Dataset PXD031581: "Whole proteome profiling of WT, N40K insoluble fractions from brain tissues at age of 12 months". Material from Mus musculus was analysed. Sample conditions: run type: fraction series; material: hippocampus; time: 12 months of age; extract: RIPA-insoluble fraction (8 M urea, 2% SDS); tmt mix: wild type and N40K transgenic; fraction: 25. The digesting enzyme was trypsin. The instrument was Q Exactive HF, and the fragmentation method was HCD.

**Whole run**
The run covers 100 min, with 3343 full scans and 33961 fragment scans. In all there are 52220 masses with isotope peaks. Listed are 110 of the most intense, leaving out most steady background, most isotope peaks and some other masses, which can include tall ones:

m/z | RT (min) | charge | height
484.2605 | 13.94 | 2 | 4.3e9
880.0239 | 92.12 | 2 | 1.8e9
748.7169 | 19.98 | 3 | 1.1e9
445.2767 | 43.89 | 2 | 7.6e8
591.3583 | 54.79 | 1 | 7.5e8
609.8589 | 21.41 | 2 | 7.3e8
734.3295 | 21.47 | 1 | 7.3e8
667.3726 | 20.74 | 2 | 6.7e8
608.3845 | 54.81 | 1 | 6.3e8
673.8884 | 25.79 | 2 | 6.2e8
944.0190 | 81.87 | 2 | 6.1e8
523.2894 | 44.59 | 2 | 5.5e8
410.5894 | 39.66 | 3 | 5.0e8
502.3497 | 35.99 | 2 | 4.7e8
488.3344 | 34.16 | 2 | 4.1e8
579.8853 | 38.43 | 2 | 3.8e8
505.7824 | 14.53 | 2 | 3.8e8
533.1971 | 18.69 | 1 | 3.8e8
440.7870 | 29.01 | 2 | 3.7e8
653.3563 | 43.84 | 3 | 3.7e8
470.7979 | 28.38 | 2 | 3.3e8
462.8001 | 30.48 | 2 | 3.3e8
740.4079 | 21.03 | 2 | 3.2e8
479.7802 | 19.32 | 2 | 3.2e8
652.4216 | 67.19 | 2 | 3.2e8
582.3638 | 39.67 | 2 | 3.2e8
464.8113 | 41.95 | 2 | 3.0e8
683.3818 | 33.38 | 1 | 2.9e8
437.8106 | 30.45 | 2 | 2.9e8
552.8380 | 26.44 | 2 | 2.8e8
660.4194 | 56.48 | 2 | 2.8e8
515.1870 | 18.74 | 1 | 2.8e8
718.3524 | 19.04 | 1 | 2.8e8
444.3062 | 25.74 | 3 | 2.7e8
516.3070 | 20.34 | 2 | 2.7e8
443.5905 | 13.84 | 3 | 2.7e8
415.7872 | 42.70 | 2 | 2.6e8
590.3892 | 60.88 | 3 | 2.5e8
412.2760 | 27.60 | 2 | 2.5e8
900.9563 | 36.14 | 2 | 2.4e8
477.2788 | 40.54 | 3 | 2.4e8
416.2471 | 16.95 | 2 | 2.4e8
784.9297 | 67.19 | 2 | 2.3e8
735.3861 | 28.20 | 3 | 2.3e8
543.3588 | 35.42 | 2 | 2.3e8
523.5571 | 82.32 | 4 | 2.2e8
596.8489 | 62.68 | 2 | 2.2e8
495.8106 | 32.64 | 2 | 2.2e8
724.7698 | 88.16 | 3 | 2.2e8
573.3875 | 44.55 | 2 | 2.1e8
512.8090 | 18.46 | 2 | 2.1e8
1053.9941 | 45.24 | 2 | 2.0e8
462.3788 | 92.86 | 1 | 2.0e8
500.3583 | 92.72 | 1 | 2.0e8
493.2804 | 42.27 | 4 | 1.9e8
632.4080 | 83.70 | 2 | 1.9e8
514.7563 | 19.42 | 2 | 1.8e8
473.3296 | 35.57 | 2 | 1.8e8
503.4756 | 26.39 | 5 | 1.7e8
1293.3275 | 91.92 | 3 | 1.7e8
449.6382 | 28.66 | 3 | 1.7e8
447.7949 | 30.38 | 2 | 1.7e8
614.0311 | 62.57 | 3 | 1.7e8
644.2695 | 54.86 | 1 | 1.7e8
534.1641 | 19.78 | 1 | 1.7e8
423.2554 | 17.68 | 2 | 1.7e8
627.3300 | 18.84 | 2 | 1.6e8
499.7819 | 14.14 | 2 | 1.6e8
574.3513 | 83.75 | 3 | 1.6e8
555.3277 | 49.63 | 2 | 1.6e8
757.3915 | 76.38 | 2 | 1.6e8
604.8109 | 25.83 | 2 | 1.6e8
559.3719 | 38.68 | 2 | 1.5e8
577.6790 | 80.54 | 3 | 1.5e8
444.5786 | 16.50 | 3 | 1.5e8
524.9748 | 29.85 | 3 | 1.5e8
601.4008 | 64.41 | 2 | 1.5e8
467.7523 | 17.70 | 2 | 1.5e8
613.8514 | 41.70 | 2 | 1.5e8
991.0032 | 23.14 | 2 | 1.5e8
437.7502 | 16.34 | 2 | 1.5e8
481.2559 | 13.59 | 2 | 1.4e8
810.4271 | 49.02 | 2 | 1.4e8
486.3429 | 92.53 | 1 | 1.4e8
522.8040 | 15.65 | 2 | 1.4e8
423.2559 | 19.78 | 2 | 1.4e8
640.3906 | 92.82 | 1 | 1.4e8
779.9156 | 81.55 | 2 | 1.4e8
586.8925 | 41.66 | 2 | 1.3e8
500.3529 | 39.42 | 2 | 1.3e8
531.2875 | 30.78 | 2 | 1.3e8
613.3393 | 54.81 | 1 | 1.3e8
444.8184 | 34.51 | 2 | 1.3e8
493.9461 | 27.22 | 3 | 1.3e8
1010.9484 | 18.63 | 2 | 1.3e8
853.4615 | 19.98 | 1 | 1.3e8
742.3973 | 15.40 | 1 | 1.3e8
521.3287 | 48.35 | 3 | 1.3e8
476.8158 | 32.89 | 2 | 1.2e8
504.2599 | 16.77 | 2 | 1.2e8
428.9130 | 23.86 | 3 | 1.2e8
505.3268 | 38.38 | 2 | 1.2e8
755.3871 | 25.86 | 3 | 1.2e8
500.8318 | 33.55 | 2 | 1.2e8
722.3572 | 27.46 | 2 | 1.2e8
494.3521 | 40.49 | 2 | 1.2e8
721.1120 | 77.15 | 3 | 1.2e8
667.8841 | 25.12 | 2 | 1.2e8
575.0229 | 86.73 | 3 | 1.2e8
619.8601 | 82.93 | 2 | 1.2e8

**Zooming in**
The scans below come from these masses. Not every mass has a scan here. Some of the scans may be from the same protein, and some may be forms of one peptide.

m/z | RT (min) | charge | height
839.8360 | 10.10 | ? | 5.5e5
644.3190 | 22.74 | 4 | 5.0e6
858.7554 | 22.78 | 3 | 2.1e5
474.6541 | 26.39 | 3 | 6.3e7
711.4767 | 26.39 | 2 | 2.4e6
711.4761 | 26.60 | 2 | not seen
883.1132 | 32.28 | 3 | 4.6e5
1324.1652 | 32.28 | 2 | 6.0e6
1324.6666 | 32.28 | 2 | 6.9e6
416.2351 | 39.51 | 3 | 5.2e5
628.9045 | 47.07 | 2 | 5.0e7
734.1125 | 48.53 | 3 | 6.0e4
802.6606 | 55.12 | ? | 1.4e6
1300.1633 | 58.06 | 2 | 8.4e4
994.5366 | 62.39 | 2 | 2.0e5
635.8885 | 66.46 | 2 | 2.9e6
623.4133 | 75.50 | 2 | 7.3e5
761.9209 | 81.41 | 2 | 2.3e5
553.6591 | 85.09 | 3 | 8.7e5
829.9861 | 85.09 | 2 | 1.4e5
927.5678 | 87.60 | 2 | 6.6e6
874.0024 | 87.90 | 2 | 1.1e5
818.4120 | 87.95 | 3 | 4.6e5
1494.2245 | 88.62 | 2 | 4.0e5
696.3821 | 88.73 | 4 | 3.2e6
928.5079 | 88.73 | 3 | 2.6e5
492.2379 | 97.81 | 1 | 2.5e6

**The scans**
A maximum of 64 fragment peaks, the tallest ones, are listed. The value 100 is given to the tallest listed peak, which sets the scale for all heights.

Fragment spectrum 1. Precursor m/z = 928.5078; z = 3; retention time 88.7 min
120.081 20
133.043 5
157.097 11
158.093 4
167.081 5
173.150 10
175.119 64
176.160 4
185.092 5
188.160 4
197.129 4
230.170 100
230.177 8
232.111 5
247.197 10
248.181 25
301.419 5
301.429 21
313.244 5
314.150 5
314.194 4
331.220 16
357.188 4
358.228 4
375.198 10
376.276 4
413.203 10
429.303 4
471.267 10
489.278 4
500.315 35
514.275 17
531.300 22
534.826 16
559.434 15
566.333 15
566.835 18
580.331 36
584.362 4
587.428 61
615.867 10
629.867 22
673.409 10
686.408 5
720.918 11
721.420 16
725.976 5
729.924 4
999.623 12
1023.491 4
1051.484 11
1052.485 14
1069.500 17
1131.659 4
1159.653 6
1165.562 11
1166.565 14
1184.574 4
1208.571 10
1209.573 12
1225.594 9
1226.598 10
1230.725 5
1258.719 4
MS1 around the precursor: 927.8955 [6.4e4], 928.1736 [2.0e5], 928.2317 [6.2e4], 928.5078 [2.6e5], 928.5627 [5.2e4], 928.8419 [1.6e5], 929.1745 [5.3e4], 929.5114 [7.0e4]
Assigned peaks:
175.12	y1 +R
331.22	y2 +R
531.30	y4 +AE
1225.59	y10
587.43	b1 +[TMT6plex]-K[TMT6plex]
999.62	b5
500.32	b5 2+
1159.65	b6 +C[Carbamidomethyl]
580.33	b6 2+
1258.72	b7 +V
629.87	b7 2+
686.41	b8 2+ +I
729.92	b9 2+ +S
158.09	y1-NH3
314.19	y2-NH3
514.28	y4-NH3
1023.49	y8-H2O
1208.57	y10-NH3
720.92	b9-H2O 2+
559.43	a1
1131.66	a6
1230.73	a7
157.10	int PS-CO
167.08	int PS-H2O
185.09	int PS
197.13	int PV
357.19	int AER
413.20	int PVTD
120.08	immonium F
133.04	immonium C(cam)
230.17	intact tag
721.42	b9-H2O 2+ isotope
1209.57	y10-NH3 isotope
1226.60	y10 isotope
Matches:
- [TMT6plex]-K[TMT6plex]PVTDC[Carbamidomethyl]VISVPSFFTDAERR at M+1 (prob. 99%)
From: Heat shock protein 105 kDa (Hsph1, Q61699)

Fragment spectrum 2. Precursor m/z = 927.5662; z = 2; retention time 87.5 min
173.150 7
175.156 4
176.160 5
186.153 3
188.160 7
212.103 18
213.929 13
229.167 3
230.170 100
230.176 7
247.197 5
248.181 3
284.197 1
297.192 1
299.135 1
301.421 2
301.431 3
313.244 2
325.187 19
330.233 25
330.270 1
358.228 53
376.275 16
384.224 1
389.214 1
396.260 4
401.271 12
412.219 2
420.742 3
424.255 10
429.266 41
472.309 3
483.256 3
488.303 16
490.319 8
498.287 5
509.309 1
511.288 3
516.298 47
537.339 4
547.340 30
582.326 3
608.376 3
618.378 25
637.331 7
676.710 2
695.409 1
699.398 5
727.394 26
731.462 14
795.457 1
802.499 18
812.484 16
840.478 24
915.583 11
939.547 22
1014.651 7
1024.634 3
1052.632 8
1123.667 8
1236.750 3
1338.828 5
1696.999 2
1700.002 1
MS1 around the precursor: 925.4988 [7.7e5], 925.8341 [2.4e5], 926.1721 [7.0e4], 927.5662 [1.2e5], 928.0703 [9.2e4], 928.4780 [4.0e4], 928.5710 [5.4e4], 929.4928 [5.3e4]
Assigned peaks:
376.28	y1 +K[TMT6plex]
490.32	y2 +N
547.34	y3 +G
618.38	y4 +A
731.46	y5 +L
802.50	y6 +A
915.58	y7 +I
1014.65	y8 +V
1338.83	y11 +PNI
358.23	b1 +[TMT6plex]-Q
429.27	b2 +A
516.30	b3 +S
727.39	b5 +PN
840.48	b6 +I
939.55	b7 +V
1052.63	b8 +I
1123.67	b9 +A
1236.75	b10 +L
472.31	y2-H2O
498.29	b3-H2O
330.23	a1
401.27	a2
488.30	a3
699.40	a5
812.48	a6
1024.63	a8
212.10	int PN
284.20	int VIA
299.14	int SPN
325.19	int PNI
412.22	int SPNI
424.26	int PNIV
537.34	int PNIVI
608.38	int PNIVIA
230.17	intact tag
Matches:
- [TMT6plex]-QASPNIVIALAGNK[TMT6plex] (prob. 99%)
From: Ras-related protein Rab-5C (Rab5c, P35278)

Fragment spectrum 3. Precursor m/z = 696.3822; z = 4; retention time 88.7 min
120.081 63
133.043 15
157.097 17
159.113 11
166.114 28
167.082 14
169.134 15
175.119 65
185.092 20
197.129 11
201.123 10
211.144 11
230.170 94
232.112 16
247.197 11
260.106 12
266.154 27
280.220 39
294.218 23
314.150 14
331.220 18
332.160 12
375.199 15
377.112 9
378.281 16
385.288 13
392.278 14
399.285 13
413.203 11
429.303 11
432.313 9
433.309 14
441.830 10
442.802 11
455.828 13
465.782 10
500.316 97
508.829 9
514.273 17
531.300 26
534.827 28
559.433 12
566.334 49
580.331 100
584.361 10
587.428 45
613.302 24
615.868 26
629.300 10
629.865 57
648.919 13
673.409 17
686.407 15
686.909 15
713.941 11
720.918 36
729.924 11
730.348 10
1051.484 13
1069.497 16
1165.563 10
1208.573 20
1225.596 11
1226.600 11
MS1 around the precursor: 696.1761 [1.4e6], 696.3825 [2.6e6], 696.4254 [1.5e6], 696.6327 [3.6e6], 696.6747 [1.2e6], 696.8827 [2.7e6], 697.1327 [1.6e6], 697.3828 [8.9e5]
Assigned peaks:
175.12	y1 +R
331.22	y2 +R
166.11	y2 2+
531.30	y4 +AE
266.15	y4 2+
1225.60	y10
613.30	y10 2+
587.43	b1 +[TMT6plex]-K[TMT6plex]
294.22	b1 2+
392.28	b3 2+ +PV
442.80	b4 2+ +T
500.32	b5 2+ +D
580.33	b6 2+ +C[Carbamidomethyl]
629.87	b7 2+ +V
686.41	b8 2+ +I
729.92	b9 2+ +S
514.27	y4-NH3
629.30	y5-NH3
730.35	y6-NH3
1208.57	y10-NH3
720.92	b9-H2O 2+
559.43	a1
157.10	int PS-CO
167.08	int PS-H2O
169.13	int PV-CO
185.09	int PS
197.13	int PV
201.12	int VT
232.11	int C[Carbamidomethyl]V-CO
260.11	int C[Carbamidomethyl]V
314.15	int PSF-H2O
332.16	int PSF
377.11	int TDC[Carbamidomethyl]
413.20	int PVTD
120.08	immonium F
133.04	immonium C(cam)
230.17	intact tag
686.91	b8 2+ isotope
1226.60	y10 isotope
Matches:
- [TMT6plex]-K[TMT6plex]PVTDC[Carbamidomethyl]VISVPSFFTDAERR (prob. 99%)
From: Heat shock protein 105 kDa (Hsph1, Q61699)

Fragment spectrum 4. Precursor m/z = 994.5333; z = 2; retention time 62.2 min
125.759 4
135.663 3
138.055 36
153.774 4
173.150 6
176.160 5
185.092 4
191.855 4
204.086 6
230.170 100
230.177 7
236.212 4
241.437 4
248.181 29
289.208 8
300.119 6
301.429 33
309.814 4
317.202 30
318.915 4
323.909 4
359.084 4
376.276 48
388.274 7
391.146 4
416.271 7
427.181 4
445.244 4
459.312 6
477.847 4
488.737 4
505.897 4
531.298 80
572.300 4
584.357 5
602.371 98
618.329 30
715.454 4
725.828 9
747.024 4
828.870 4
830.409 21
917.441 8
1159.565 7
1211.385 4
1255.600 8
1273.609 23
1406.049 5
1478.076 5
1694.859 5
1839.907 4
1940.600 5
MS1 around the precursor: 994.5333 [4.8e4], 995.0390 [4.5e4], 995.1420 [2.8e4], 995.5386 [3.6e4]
Assigned peaks:
376.28	y1 +K[TMT6plex]
602.37	y3 +PE
715.45	y4 +I
317.20	b1 +[TMT6plex]-S
416.27	b2 +V
531.30	b3 +D
618.33	b4 +S
830.41	b6 +PD
917.44	b7 +S
1159.57	b9 +LE
1273.61	b10 +N
584.36	y3-H2O
1255.60	b10-H2O
289.21	a1
388.27	a2
185.09	int SP
300.12	int DSP
230.17	intact tag
Matches:
- [TMT6plex]-SVDSPDSLENIPEK[TMT6plex] (prob. 99%)
From: Rho-related GTP-binding protein RhoB (Rhob, P62746)

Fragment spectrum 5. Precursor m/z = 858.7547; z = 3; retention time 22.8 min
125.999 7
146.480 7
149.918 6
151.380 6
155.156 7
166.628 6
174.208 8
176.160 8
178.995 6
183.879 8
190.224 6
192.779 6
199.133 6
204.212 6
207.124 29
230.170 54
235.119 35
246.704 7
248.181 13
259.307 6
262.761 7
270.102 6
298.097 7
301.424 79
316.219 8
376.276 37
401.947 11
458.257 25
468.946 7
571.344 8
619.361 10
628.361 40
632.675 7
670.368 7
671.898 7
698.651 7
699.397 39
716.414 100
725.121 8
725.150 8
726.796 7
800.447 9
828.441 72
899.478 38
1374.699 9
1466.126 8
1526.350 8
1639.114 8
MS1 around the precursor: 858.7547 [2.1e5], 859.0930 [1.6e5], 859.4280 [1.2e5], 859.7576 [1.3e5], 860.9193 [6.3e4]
Assigned peaks:
376.28	y1 +K[TMT6plex]
619.36	y3 +NE
716.41	y4 +P
458.26	b2 +[TMT6plex]-NN
571.34	b3 +L
628.36	b4 +G
699.40	b5 +A
828.44	b6 +E
899.48	b7 +A
316.22	a1
800.45	a6
207.12	int PH-CO
235.12	int PH
270.10	int C[Carbamidomethyl]H-CO
298.10	int C[Carbamidomethyl]H
230.17	intact tag
Matches:
- [TMT6plex]-NNLGAEAPHQNGEC[Carbamidomethyl]HPNEK[TMT6plex] (prob. 99%)
From: Heat shock protein 105 kDa (Hsph1, Q61699)

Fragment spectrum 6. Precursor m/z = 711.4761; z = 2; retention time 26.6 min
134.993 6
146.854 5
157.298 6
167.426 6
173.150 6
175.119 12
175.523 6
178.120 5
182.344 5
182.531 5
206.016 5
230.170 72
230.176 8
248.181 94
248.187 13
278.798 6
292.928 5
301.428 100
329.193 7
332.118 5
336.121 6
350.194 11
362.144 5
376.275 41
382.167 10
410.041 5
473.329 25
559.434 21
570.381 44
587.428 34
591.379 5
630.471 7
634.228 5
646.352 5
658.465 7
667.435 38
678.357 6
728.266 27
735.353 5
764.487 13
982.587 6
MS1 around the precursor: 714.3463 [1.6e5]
Assigned peaks:
376.28	y1 +K[TMT6plex]
473.33	y2 +P
570.38	y3 +P
667.44	y4 +P
764.49	y5 +P
587.43	b1 +[TMT6plex]-K[TMT6plex]
658.47	b2 +A
559.43	a1
630.47	a2
230.17	intact tag
Matches:
- [TMT6plex]-K[TMT6plex]APPPPK[TMT6plex] (prob. 99%)
From: SH3 and multiple ankyrin repeat domains protein 2 (Shank2, Q80Z38)

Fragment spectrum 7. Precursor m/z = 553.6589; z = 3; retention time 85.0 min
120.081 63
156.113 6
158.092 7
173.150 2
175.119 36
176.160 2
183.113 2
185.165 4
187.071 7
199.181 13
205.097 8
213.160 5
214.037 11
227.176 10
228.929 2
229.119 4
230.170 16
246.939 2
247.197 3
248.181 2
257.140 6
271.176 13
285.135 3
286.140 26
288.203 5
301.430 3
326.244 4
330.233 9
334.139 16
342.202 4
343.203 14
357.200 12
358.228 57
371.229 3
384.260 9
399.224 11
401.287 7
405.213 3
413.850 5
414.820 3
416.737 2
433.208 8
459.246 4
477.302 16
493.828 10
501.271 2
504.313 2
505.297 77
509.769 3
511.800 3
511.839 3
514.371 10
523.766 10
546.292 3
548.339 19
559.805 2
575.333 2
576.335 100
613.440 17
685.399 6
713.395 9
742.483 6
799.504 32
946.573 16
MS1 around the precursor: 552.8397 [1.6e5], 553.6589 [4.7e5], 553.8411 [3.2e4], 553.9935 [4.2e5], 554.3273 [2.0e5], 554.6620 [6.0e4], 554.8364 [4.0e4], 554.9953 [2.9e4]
Assigned peaks:
175.12	y1 +R
288.20	y2 +I
401.29	y3 +L
514.37	y4 +I
613.44	y5 +V
742.48	y6 +E
799.50	y7 +G
946.57	y8 +F
358.23	b1 +[TMT6plex]-Q
505.30	b2 +F
576.34	b3 +A
713.40	b4 +H
357.20	b4 2+
459.25	b6 2+ +FG
523.77	b7 2+ +E
158.09	y1-NH3
271.18	y2-NH3
384.26	y3-NH3
330.23	a1
477.30	a2
548.34	a3
685.40	a4
185.17	int VI-CO
187.07	int GE
199.18	int IL-CO
205.10	int FG
213.16	int VI
227.18	int IL
229.12	int EV
257.14	int HF-CO
285.14	int HF
286.14	int GEV
326.24	int VIL
334.14	int FGE
342.20	int EVI
399.22	int GEVI
433.21	int FGEV
120.08	immonium F
230.17	intact tag
Matches:
- [TMT6plex]-QFAHFGEVILIR (prob. 99%)
From: Synaptojanin-1 (Synj1, Q8CHC4)

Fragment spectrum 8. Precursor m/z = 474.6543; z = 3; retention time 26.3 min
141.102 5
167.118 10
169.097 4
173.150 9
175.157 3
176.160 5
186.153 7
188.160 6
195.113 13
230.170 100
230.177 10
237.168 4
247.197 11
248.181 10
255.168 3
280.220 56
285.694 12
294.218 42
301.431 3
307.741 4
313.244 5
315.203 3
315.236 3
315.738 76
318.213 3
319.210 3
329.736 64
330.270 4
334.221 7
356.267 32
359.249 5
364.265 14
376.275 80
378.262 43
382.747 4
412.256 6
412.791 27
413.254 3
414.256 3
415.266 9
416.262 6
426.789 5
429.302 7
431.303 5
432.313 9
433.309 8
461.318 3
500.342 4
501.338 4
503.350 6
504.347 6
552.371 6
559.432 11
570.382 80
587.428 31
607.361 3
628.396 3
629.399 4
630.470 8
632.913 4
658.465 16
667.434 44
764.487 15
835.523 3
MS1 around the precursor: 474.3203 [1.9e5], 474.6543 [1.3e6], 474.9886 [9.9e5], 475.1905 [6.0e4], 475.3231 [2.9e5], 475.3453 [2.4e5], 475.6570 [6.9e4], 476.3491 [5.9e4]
Same neutral mass as scan 6, at another charge and at about the same time. Recurring here: that scan's b1, b2, y1, y3, y4 and y5.
Assigned peaks:
376.28	y1 +K[TMT6plex]
237.17	y2 2+ +P
570.38	y3 +P
285.69	y3 2+
667.43	y4 +P
334.22	y4 2+
764.49	y5 +P
382.75	y5 2+
835.52	y6 +A
587.43	b1 +[TMT6plex]-K[TMT6plex]
294.22	b1 2+
658.47	b2 +A
329.74	b2 2+
378.26	b3 2+ +P
426.79	b4 2+ +P
359.25	y1-NH3
552.37	y3-H2O
559.43	a1
630.47	a2
141.10	int AP-CO
167.12	int PP-CO
169.10	int AP
195.11	int PP
230.17	intact tag
Matches:
- [TMT6plex]-K[TMT6plex]APPPPK[TMT6plex] (prob. 99%)
From: SH3 and multiple ankyrin repeat domains protein 2 (Shank2, Q80Z38)

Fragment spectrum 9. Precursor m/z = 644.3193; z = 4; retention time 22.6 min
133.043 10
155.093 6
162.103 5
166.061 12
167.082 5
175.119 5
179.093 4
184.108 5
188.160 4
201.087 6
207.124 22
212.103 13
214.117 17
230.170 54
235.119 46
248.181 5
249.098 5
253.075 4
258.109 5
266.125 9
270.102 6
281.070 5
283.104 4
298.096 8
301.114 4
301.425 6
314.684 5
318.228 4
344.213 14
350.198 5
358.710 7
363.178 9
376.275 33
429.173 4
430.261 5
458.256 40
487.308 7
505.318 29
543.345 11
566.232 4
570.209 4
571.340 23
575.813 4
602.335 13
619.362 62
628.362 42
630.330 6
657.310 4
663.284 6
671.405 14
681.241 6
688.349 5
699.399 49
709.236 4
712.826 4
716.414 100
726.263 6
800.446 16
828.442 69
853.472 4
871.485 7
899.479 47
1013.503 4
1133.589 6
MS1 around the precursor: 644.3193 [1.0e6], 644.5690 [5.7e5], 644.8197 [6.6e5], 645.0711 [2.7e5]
The same neutral mass as scan 5, in a different charge state and at about the same time. The peaks in common include scan 5's b3, b4, b5, b6, b7, y1, y3 and y4.
Assigned peaks:
376.28	y1 +K[TMT6plex]
505.32	y2 +E
619.36	y3 +N
716.41	y4 +P
358.71	y4 2+
853.47	y5 +H
1013.50	y6 +C[Carbamidomethyl]
657.31	y9 2+ +NGE
344.21	b1 +[TMT6plex]-N
458.26	b2 +N
571.34	b3 +L
628.36	b4 +G
699.40	b5 +A
828.44	b6 +E
899.48	b7 +A
1133.59	b9 +PH
688.35	b11 2+ +QN
487.31	y2-H2O
602.34	y3-NH3
350.20	y4-NH3 2+
712.83	y10-NH3 2+
430.26	a2
543.35	a3
671.41	a5
800.45	a6
871.49	a7
184.11	int PN-CO
201.09	int AE
207.12	int PH-CO
212.10	int PN
235.12	int PH
258.11	int GAE
266.13	int HQ
270.10	int C[Carbamidomethyl]H-CO
283.10	int NGE-H2O
298.10	int C[Carbamidomethyl]H
301.11	int NGE
363.18	int PHQ
429.17	int QNGE
663.28	int PHQNGE
133.04	immonium C(cam)
230.17	intact tag
Matches:
- [TMT6plex]-NNLGAEAPHQNGEC[Carbamidomethyl]HPNEK[TMT6plex] (prob. 99%)
From: Heat shock protein 105 kDa (Hsph1, Q61699)

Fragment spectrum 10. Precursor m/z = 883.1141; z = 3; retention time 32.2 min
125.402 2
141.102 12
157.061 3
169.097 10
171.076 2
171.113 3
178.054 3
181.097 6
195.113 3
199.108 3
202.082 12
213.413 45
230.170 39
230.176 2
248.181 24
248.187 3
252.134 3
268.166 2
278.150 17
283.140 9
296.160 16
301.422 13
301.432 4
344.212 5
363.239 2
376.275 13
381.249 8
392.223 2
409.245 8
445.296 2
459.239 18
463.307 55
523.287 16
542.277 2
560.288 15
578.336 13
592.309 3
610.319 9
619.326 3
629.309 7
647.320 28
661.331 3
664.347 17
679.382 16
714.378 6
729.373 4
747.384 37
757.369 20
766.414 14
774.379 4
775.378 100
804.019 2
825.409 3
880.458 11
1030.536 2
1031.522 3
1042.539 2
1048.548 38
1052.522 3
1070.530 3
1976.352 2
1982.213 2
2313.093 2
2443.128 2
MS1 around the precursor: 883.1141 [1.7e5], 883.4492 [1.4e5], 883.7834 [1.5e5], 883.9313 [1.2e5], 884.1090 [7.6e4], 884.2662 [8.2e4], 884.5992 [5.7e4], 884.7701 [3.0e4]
Assigned peaks:
376.28	y1 +K[TMT6plex]
463.31	y2 +S
578.34	y3 +D
679.38	y4 +T
766.41	y5 +S
880.46	y6 +N
1048.55	y8 +PA
344.21	b1 +[TMT6plex]-N
459.24	b2 +D
560.29	b3 +T
647.32	b4 +S
775.38	b5 +Q
1070.53	b8 +PPT
445.30	y2-H2O
1030.54	y8-H2O
1031.52	y8-NH3
542.28	b3-H2O
629.31	b4-H2O
757.37	b5-H2O
1052.52	b8-H2O
619.33	a4
747.38	a5
1042.54	a8
141.10	int PA-CO
169.10	int PA
171.11	int PT-CO
181.10	int PT-H2O
195.11	int PP
199.11	int PT
202.08	int NS
278.15	int PPT-H2O
283.14	int PAN
296.16	int PPT
409.25	int PPTL
523.29	int PPTLN
610.32	int PPTLNS
230.17	intact tag
Matches:
- [TMT6plex]-NDTSQPPTLNSSQPANSTDSK[TMT6plex] (prob. 99%)
From: SH3 and multiple ankyrin repeat domains protein 2 (Shank2, Q80Z38)

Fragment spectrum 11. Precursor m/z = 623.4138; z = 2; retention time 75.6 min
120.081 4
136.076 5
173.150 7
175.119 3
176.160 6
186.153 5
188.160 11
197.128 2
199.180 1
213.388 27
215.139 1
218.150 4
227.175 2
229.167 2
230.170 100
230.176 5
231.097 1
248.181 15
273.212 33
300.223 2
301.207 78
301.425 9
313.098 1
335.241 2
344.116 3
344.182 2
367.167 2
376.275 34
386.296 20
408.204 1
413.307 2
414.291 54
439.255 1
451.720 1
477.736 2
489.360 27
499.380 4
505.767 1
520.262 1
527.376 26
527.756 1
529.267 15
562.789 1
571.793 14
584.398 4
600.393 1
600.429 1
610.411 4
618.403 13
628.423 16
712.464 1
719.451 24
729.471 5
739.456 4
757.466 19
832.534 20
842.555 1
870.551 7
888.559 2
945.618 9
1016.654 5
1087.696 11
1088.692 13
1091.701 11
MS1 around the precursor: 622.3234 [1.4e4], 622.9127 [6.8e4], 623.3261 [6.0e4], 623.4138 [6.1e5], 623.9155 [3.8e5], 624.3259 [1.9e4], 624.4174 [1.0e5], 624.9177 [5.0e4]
Assigned peaks:
376.28	y1 +K[TMT6plex]
489.36	y2 +L
618.40	y3 +E
719.45	y4 +T
832.53	y5 +L
945.62	y6 +I
301.21	b1 +[TMT6plex]-A
414.29	b2 +I
527.38	b3 +L
628.42	b4 +T
757.47	b5 +E
870.55	b6 +L
600.39	y3-H2O
610.41	b4-H2O
739.46	b5-H2O
273.21	a1
386.30	a2
499.38	a3
600.43	a4
729.47	a5
842.56	a6
197.13	int LT-H2O
199.18	int IL-CO
215.14	int LT
227.18	int IL
231.10	int TE
344.18	int LTE
230.17	intact tag
Matches:
- [TMT6plex]-AILTELK[TMT6plex] (prob. 99%)
From: Protein WWC2 (Wwc2, Q6NXJ0)

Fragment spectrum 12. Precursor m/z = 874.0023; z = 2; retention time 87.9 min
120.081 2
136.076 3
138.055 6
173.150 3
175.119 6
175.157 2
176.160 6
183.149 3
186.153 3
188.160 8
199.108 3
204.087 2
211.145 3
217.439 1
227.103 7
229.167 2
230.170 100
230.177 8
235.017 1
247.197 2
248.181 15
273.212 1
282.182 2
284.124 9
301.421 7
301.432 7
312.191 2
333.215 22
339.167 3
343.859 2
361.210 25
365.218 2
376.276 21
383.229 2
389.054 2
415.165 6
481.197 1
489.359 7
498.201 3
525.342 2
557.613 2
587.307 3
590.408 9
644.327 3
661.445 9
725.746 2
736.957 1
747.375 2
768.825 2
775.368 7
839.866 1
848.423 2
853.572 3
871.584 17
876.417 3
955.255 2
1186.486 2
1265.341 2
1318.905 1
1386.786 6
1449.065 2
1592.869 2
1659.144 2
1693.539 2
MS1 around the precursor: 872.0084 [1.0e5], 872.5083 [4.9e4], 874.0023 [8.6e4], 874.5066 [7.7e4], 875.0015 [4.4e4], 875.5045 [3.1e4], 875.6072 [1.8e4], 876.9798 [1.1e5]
Assigned peaks:
376.28	y1 +K[TMT6plex]
489.36	y2 +L
590.41	y3 +T
661.45	y4 +A
871.58	y6 +PL
1386.79	y11
361.21	b1 +[TMT6plex]-M
587.31	b3 +PE
644.33	b4 +G
775.37	b5 +M
876.42	b6 +T
853.57	y6-H2O
333.22	a1
747.38	a5
848.42	a6
282.18	int PLA
284.12	int PEG
312.19	int TPL
383.23	int TPLA
415.17	int PEGM
230.17	intact tag
Matches:
- [TMT6plex]-MPEGMTPLATLK[TMT6plex] (prob. 99%)
From: Rhophilin-2 (Rhpn2, Q8BWR8)

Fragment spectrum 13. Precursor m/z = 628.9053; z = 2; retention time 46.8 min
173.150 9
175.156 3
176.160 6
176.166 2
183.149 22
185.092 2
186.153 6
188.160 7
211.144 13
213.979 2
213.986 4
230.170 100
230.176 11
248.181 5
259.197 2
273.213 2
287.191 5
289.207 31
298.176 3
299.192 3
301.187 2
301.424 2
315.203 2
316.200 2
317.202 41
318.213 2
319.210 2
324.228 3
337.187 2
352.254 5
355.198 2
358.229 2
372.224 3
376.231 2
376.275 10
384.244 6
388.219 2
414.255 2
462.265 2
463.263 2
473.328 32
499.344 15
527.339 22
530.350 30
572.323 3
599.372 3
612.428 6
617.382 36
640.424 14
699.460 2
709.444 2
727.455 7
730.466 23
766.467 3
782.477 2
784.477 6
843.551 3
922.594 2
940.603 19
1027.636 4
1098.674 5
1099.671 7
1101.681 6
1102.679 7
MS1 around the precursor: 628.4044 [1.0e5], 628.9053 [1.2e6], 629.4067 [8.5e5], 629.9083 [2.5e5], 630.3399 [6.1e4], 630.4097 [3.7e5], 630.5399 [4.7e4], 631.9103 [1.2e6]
Assigned peaks:
376.28	y1 +K[TMT6plex]
473.33	y2 +P
530.35	y3 +G
617.38	y4 +S
730.47	y5 +L
843.55	y6 +I
940.60	y7 +P
317.20	b1 +[TMT6plex]-S
414.26	b2 +P
527.34	b3 +I
640.42	b4 +L
727.46	b5 +S
784.48	b6 +G
599.37	y4-H2O
922.59	y7-H2O
709.44	b5-H2O
766.47	b6-H2O
289.21	a1
499.34	a3
612.43	a4
699.46	a5
183.15	int PI-CO
211.14	int PI
324.23	int PIL
355.20	int LSGP
230.17	intact tag
Matches:
- [TMT6plex]-SPILSGPK[TMT6plex] (prob. 99%)
From: SH3 and multiple ankyrin repeat domains protein 2 (Shank2, Q80Z38)

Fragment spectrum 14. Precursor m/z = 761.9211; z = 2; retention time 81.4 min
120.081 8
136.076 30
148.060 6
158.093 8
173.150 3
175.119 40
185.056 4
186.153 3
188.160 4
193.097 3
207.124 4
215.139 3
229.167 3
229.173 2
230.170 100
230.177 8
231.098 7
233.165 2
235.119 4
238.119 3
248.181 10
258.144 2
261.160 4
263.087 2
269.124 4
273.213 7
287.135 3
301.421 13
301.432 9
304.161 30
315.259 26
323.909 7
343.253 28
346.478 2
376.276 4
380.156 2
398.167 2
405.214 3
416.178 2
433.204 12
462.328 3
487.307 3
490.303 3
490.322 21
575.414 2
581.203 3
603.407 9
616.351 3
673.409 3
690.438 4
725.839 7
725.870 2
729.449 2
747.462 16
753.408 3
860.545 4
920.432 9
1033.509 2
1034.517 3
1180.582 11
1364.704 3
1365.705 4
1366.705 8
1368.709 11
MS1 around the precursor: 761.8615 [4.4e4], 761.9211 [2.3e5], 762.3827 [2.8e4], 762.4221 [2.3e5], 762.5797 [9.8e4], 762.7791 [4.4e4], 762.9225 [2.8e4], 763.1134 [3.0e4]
Assigned peaks:
175.12	y1 +R
304.16	y2 +E
433.20	y3 +E
920.43	y8
1033.51	y9 +L
1180.58	y10 +F
343.25	b1 +[TMT6plex]-I
490.32	b2 +F
603.41	b3 +L
690.44	b4 +S
747.46	b5 +G
860.55	b6 +I
158.09	y1-NH3
287.14	y2-NH3
416.18	y3-NH3
729.45	b5-H2O
315.26	a1
462.33	a2
575.41	a3
753.41	precursor-NH3 2+
215.14	int IT
231.10	int TE
233.17	int FL-CO
258.14	int LSG
261.16	int FL
405.21	int FLSG
120.08	immonium F
230.17	intact tag
1034.52	y9 isotope
Matches:
- [TMT6plex]-IFLSGITEEER (prob. 99%)
From: SH3 and multiple ankyrin repeat domains protein 2 (Shank2, Q80Z38)

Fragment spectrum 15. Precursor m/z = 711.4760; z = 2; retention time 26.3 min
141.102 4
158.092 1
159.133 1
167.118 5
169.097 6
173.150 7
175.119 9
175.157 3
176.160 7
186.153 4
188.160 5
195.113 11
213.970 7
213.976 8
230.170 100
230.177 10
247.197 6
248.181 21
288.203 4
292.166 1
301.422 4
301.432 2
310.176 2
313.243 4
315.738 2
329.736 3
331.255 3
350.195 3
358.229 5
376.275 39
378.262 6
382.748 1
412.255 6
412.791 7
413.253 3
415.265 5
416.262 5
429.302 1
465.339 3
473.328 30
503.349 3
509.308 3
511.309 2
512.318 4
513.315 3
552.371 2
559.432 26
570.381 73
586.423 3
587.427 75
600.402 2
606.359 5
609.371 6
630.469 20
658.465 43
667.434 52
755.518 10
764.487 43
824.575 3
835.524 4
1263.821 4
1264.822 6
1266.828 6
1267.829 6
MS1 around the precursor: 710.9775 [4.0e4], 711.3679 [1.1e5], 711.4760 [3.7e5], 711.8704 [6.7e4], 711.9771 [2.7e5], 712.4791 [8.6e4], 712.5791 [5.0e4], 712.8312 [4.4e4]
Same precursor as scan 6 and at about the same time. Recurring here: that scan's b1, b2, y1, y2, y3, y4 and y5.
Assigned peaks:
376.28	y1 +K[TMT6plex]
473.33	y2 +P
570.38	y3 +P
667.43	y4 +P
764.49	y5 +P
382.75	y5 2+
835.52	y6 +A
587.43	b1 +[TMT6plex]-K[TMT6plex]
658.47	b2 +A
755.52	b3 +P
552.37	y3-H2O
559.43	a1
630.47	a2
141.10	int AP-CO
167.12	int PP-CO
169.10	int AP
195.11	int PP
292.17	int PPP
230.17	intact tag
Matches:
- [TMT6plex]-K[TMT6plex]APPPPK[TMT6plex] (prob. 99%)
From: SH3 and multiple ankyrin repeat domains protein 2 (Shank2, Q80Z38)

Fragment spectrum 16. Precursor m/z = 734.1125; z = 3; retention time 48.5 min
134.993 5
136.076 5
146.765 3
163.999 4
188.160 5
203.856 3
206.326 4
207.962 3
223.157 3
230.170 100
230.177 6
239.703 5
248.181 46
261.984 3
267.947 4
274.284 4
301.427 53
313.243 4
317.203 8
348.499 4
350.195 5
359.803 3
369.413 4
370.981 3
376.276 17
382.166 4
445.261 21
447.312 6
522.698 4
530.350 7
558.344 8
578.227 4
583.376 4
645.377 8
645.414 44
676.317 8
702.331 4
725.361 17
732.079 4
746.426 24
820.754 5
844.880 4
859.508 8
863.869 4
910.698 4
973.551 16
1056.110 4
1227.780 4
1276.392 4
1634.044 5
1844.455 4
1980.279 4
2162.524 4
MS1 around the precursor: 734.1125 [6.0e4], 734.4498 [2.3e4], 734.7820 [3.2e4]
Assigned peaks:
376.28	y1 +K[TMT6plex]
447.31	y2 +A
645.41	y4 +PT
530.35	y6 2+ +GK[TMT6plex]
1227.78	y8 +PA
317.20	b1 +[TMT6plex]-S
445.26	b2 +Q
558.34	b3 +L
645.38	b4 +S
746.43	b5 +T
859.51	b6 +I
973.55	b7 +N
583.38	int PAGK[TMT6plex]
230.17	intact tag
Matches:
- [TMT6plex]-SQLSTINPAGK[TMT6plex]PTAK[TMT6plex] (prob. 99%)
From: Band 4.1-like protein 4A (Epb41l4a, P52963)

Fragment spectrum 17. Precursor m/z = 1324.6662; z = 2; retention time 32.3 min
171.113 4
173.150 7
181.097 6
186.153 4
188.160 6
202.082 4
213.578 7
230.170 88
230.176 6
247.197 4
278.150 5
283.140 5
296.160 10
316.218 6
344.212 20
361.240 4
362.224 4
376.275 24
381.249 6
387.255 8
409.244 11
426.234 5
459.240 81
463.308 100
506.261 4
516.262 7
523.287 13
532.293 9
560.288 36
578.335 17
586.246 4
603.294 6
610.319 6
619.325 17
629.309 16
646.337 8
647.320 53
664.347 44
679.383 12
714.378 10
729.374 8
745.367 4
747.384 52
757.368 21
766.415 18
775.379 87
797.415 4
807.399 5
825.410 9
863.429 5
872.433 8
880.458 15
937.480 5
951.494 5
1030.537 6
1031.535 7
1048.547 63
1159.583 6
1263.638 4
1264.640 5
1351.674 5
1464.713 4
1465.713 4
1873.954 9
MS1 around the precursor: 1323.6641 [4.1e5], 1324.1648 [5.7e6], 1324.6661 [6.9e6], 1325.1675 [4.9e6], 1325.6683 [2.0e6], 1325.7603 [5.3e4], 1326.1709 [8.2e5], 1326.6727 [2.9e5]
Assigned peaks:
376.28	y1 +K[TMT6plex]
463.31	y2 +S
578.34	y3 +D
679.38	y4 +T
766.42	y5 +S
880.46	y6 +N
951.49	y7 +A
1048.55	y8 +P
1263.64	y10 +SQ
1464.71	y12 +NS
344.21	b1 +[TMT6plex]-N
459.24	b2 +D
560.29	b3 +T
647.32	b4 +S
775.38	b5 +Q
872.43	b6 +P
863.43	y6-NH3
1030.54	y8-H2O
1159.58	y9-NH3
629.31	b4-H2O
757.37	b5-H2O
316.22	a1
532.29	a3
619.33	a4
747.38	a5
202.08	int NS
278.15	int PPT-H2O
283.14	int PAN
296.16	int PPT
409.24	int PPTL
426.23	int PTLN
523.29	int PPTLN
586.25	int PANSTD
610.32	int PPTLNS
230.17	intact tag
1031.54	y8-H2O isotope
1264.64	y10 isotope
1465.71	y12 isotope
Matches:
- [TMT6plex]-NDTSQPPTLNSSQPANSTDSK[TMT6plex] at M+1 (prob. 90%)
- [TMT6plex]-NDTSQPPTLN[Deamidated]SSQPANSTDSK[TMT6plex] (prob. 5%)
The 1 Da shift has two readings: isotope or deamidation.
From: SH3 and multiple ankyrin repeat domains protein 2 (Shank2, Q80Z38)

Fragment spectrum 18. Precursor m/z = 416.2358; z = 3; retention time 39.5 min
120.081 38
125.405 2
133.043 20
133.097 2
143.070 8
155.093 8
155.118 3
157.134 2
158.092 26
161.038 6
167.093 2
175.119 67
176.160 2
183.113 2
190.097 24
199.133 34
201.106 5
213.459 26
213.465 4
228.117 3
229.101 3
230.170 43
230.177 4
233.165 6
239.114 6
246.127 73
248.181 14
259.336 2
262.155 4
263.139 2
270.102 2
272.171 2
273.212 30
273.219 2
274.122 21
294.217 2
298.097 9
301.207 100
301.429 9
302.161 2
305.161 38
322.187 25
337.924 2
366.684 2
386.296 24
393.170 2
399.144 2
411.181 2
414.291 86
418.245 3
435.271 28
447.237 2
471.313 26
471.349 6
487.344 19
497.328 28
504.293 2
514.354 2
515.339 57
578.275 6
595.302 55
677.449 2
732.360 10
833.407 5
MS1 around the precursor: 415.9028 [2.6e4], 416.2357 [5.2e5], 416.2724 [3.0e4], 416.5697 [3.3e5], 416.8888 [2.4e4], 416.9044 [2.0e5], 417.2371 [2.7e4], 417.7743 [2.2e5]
Assigned peaks:
175.12	y1 +R
322.19	y2 +F
435.27	y3 +I
595.30	y4 +C[Carbamidomethyl]
732.36	y5 +H
366.68	y5 2+
833.41	y6 +T
301.21	b1 +[TMT6plex]-A
414.29	b2 +L
515.34	b3 +T
158.09	y1-NH3
305.16	y2-NH3
418.25	y3-NH3
578.28	y4-NH3
497.33	b3-H2O
273.21	a1
386.30	a2
487.34	a3
239.11	int TH
246.13	int C[Carbamidomethyl]I-CO
270.10	int HC[Carbamidomethyl]-CO
274.12	int C[Carbamidomethyl]I
298.10	int HC[Carbamidomethyl]
399.14	int THC[Carbamidomethyl]
411.18	int HC[Carbamidomethyl]I
120.08	immonium F
133.04	immonium C(cam)
230.17	intact tag
Matches:
- [TMT6plex]-ALTHC[Carbamidomethyl]IFR (prob. 99%)
From: Intraflagellar transport protein 140 homolog (Ift140, E9PY46)

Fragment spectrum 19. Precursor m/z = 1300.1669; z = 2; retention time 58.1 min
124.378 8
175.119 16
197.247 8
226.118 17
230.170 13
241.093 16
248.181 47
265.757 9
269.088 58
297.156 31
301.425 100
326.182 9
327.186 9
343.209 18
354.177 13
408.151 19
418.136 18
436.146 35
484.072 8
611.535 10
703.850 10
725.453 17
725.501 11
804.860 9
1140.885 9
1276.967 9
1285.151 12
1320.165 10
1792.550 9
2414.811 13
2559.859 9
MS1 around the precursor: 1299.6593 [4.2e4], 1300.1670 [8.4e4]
Assigned peaks: none made
Matches: no confident match

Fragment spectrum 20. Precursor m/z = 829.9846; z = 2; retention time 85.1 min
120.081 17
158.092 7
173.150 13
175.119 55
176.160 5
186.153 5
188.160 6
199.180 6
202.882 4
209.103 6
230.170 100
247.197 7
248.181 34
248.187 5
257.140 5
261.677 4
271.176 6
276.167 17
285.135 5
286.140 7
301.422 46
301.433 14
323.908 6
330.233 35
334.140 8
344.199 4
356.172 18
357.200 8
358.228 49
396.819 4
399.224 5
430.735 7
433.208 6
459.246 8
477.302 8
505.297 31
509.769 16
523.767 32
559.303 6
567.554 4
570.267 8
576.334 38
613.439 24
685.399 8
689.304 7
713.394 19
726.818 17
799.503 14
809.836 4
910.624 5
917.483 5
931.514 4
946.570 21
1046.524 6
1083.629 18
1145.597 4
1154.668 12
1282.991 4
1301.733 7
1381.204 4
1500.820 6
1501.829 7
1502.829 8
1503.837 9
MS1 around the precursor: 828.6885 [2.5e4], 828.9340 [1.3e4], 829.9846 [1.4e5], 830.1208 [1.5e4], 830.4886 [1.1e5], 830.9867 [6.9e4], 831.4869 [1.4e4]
Same neutral mass as scan 7, in a different charge state and at about the same time. The peaks in common include that scan's b3, b4, b6 2+, b7 2+, y1, y5, y7 and y8.
Assigned peaks:
175.12	y1 +R
613.44	y5
799.50	y7 +GE
946.57	y8 +F
1083.63	y9 +H
1154.67	y10 +A
1301.73	y11 +F
358.23	b1 +[TMT6plex]-Q
505.30	b2 +F
576.33	b3 +A
713.39	b4 +H
917.48	b6 +FG
459.25	b6 2+
1046.52	b7 +E
523.77	b7 2+
1145.60	b8 +V
158.09	y1-NH3
271.18	y2-NH3
559.30	b3-NH3
330.23	a1
477.30	a2
685.40	a4
209.10	int AH
257.14	int HF-CO
285.14	int HF
286.14	int GEV
334.14	int FGE
356.17	int FAH
399.22	int GEVI
433.21	int FGEV
120.08	immonium F
230.17	intact tag
Matches:
- [TMT6plex]-QFAHFGEVILIR (prob. 99%)
From: Synaptojanin-1 (Synj1, Q8CHC4)

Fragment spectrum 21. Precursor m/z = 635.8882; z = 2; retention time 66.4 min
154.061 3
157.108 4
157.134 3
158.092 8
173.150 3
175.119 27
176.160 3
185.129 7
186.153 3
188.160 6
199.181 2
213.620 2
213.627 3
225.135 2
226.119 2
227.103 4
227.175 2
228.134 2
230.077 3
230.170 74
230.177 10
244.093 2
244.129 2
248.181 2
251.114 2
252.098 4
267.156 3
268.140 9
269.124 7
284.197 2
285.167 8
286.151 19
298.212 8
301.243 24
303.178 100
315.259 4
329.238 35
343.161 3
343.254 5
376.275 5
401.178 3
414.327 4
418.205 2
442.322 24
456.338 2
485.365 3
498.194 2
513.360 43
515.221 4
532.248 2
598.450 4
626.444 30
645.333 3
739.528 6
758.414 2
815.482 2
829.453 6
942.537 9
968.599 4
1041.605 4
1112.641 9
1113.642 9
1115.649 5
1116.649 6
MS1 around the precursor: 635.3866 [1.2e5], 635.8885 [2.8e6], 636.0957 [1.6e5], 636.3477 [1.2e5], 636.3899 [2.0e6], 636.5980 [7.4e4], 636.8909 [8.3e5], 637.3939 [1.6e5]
Assigned peaks:
175.12	y1 +R
303.18	y2 +Q
418.21	y3 +D
532.25	y4 +N
645.33	y5 +I
758.41	y6 +L
829.45	y7 +A
942.54	y8 +I
329.24	b1 +[TMT6plex]-V
442.32	b2 +I
513.36	b3 +A
626.44	b4 +L
739.53	b5 +I
968.60	b7 +ND
157.11	y1-H2O
158.09	y1-NH3
285.17	y2-H2O
286.15	y2-NH3
401.18	y3-NH3
515.22	y4-NH3
301.24	a1
414.33	a2
485.37	a3
598.45	a4
157.13	int IA-CO
185.13	int IA
199.18	int LI-CO
227.18	int LI
228.13	int IN
230.08	int ND
244.09	int DQ
298.21	int IAL
343.16	int IND
230.17	intact tag
Matches:
- [TMT6plex]-VIALINDQR (prob. 99%)
From: Amyloid beta precursor like protein 1 (Aplp1, Q03157)

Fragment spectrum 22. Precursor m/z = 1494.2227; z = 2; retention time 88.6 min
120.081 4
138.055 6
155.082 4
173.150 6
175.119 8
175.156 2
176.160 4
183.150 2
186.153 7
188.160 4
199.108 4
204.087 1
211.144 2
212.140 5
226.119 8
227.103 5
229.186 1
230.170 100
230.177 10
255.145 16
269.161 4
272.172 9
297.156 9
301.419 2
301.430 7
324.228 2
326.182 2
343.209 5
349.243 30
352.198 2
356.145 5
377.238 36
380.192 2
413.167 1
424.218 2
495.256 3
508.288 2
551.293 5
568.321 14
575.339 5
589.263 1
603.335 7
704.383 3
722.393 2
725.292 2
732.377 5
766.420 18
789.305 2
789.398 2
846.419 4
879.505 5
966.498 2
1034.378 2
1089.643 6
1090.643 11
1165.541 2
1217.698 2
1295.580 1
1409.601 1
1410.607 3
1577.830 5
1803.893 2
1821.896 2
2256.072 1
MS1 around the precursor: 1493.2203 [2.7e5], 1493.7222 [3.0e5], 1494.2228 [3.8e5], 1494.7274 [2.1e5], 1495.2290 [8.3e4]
Assigned peaks:
175.12	y1 +R
272.17	y2 +P
343.21	y3 +A
568.32	y6 +PGA
766.42	y8 +PT
879.51	y9 +L
1089.64	y11 +PL
1217.70	y12 +Q
377.24	b1 +[TMT6plex]-F
603.34	b3 +PE
732.38	b4 +E
789.40	b5 +G
846.42	b6 +G
1165.54	b9 +FGD
1409.60	b11 +ED
255.15	y2-NH3
326.18	y3-NH3
551.29	y6-NH3
349.24	a1
575.34	a3
704.38	a4
155.08	int PG
183.15	int PL-CO
199.11	int PT
211.14	int PL
226.12	int QP
227.10	int PE
297.16	int PGAA
324.23	int PLL
356.15	int PEE
413.17	int PEEG
424.22	int PTPGA
495.26	int PTPGAA
120.08	immonium F
230.17	intact tag
1090.64	y11 isotope
1410.61	b11 isotope
Matches:
- [TMT6plex]-FPEEGGFGDEDETEQPLLPTPGAAPR at M+2 (prob. 85%)
- [TMT6plex]-FPEEGGFGDEDETEQ[Deamidated]PLLPTPGAAPR at M+1 (prob. 15%)
The 1 Da shift has two readings: isotope or deamidation.
From: SH3 and multiple ankyrin repeat domains protein 2 (Shank2, Q80Z38)

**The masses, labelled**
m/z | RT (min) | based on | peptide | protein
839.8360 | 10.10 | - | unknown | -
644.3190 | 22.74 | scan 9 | [TMT6plex]-NNLGAEAPHQNGEC[Carbamidomethyl]HPNEK[TMT6plex] | Hsph1
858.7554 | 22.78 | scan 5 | [TMT6plex]-NNLGAEAPHQNGEC[Carbamidomethyl]HPNEK[TMT6plex] | Hsph1
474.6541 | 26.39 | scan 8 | [TMT6plex]-K[TMT6plex]APPPPK[TMT6plex] | Shank2
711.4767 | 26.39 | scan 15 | [TMT6plex]-K[TMT6plex]APPPPK[TMT6plex] | Shank2
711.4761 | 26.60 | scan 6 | [TMT6plex]-K[TMT6plex]APPPPK[TMT6plex] | Shank2
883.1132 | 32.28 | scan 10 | [TMT6plex]-NDTSQPPTLNSSQPANSTDSK[TMT6plex] | Shank2
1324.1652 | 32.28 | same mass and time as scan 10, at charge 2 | [TMT6plex]-NDTSQPPTLNSSQPANSTDSK[TMT6plex] | Shank2
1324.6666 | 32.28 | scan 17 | [TMT6plex]-NDTSQPPTLNSSQPANSTDSK[TMT6plex] at M+1 | Shank2
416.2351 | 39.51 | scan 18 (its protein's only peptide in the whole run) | [TMT6plex]-ALTHC[Carbamidomethyl]IFR | Ift140 (rests on one peptide)
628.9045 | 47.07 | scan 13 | [TMT6plex]-SPILSGPK[TMT6plex] | Shank2
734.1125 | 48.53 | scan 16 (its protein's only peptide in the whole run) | [TMT6plex]-SQLSTINPAGK[TMT6plex]PTAK[TMT6plex] | Epb41l4a (rests on one peptide)
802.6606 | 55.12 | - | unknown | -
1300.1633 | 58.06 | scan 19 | unknown | -
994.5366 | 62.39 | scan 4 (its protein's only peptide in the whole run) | [TMT6plex]-SVDSPDSLENIPEK[TMT6plex] | Rhob (rests on one peptide)
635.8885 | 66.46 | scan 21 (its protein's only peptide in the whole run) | [TMT6plex]-VIALINDQR | Aplp1 (rests on one peptide)
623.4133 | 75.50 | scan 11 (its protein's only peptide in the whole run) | [TMT6plex]-AILTELK[TMT6plex] | Wwc2 (rests on one peptide)
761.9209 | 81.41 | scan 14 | [TMT6plex]-IFLSGITEEER | Shank2
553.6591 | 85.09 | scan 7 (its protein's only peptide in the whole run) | [TMT6plex]-QFAHFGEVILIR | Synj1 (rests on one peptide)
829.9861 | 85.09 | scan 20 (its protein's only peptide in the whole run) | [TMT6plex]-QFAHFGEVILIR | Synj1 (rests on one peptide)
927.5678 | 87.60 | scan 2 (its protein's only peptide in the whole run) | [TMT6plex]-QASPNIVIALAGNK[TMT6plex] | Rab5c (rests on one peptide)
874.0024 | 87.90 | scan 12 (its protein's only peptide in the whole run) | [TMT6plex]-MPEGMTPLATLK[TMT6plex] | Rhpn2 (rests on one peptide)
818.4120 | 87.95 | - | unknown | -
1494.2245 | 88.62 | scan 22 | [TMT6plex]-FPEEGGFGDEDETEQPLLPTPGAAPR at M+2 | Shank2
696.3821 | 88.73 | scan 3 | [TMT6plex]-K[TMT6plex]PVTDC[Carbamidomethyl]VISVPSFFTDAERR | Hsph1
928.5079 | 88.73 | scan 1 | [TMT6plex]-K[TMT6plex]PVTDC[Carbamidomethyl]VISVPSFFTDAERR at M+1 | Hsph1
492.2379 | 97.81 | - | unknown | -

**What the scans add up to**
- Scans 1, 3, 5 and 9: 2 peptides of Heat shock protein 105 kDa (Hsph1, Q61699). These scans cover residues 135-154 and 832-850 of its 858 residues.
- Scans 6, 8, 10, 13, 14, 15, 17 and 22: 5 peptides of SH3 and multiple ankyrin repeat domains protein 2 (Shank2, Q80Z38). These scans cover residues 353-359, 479-489, 751-776, 1068-1088 and 1238-1245 of its 1476 residues.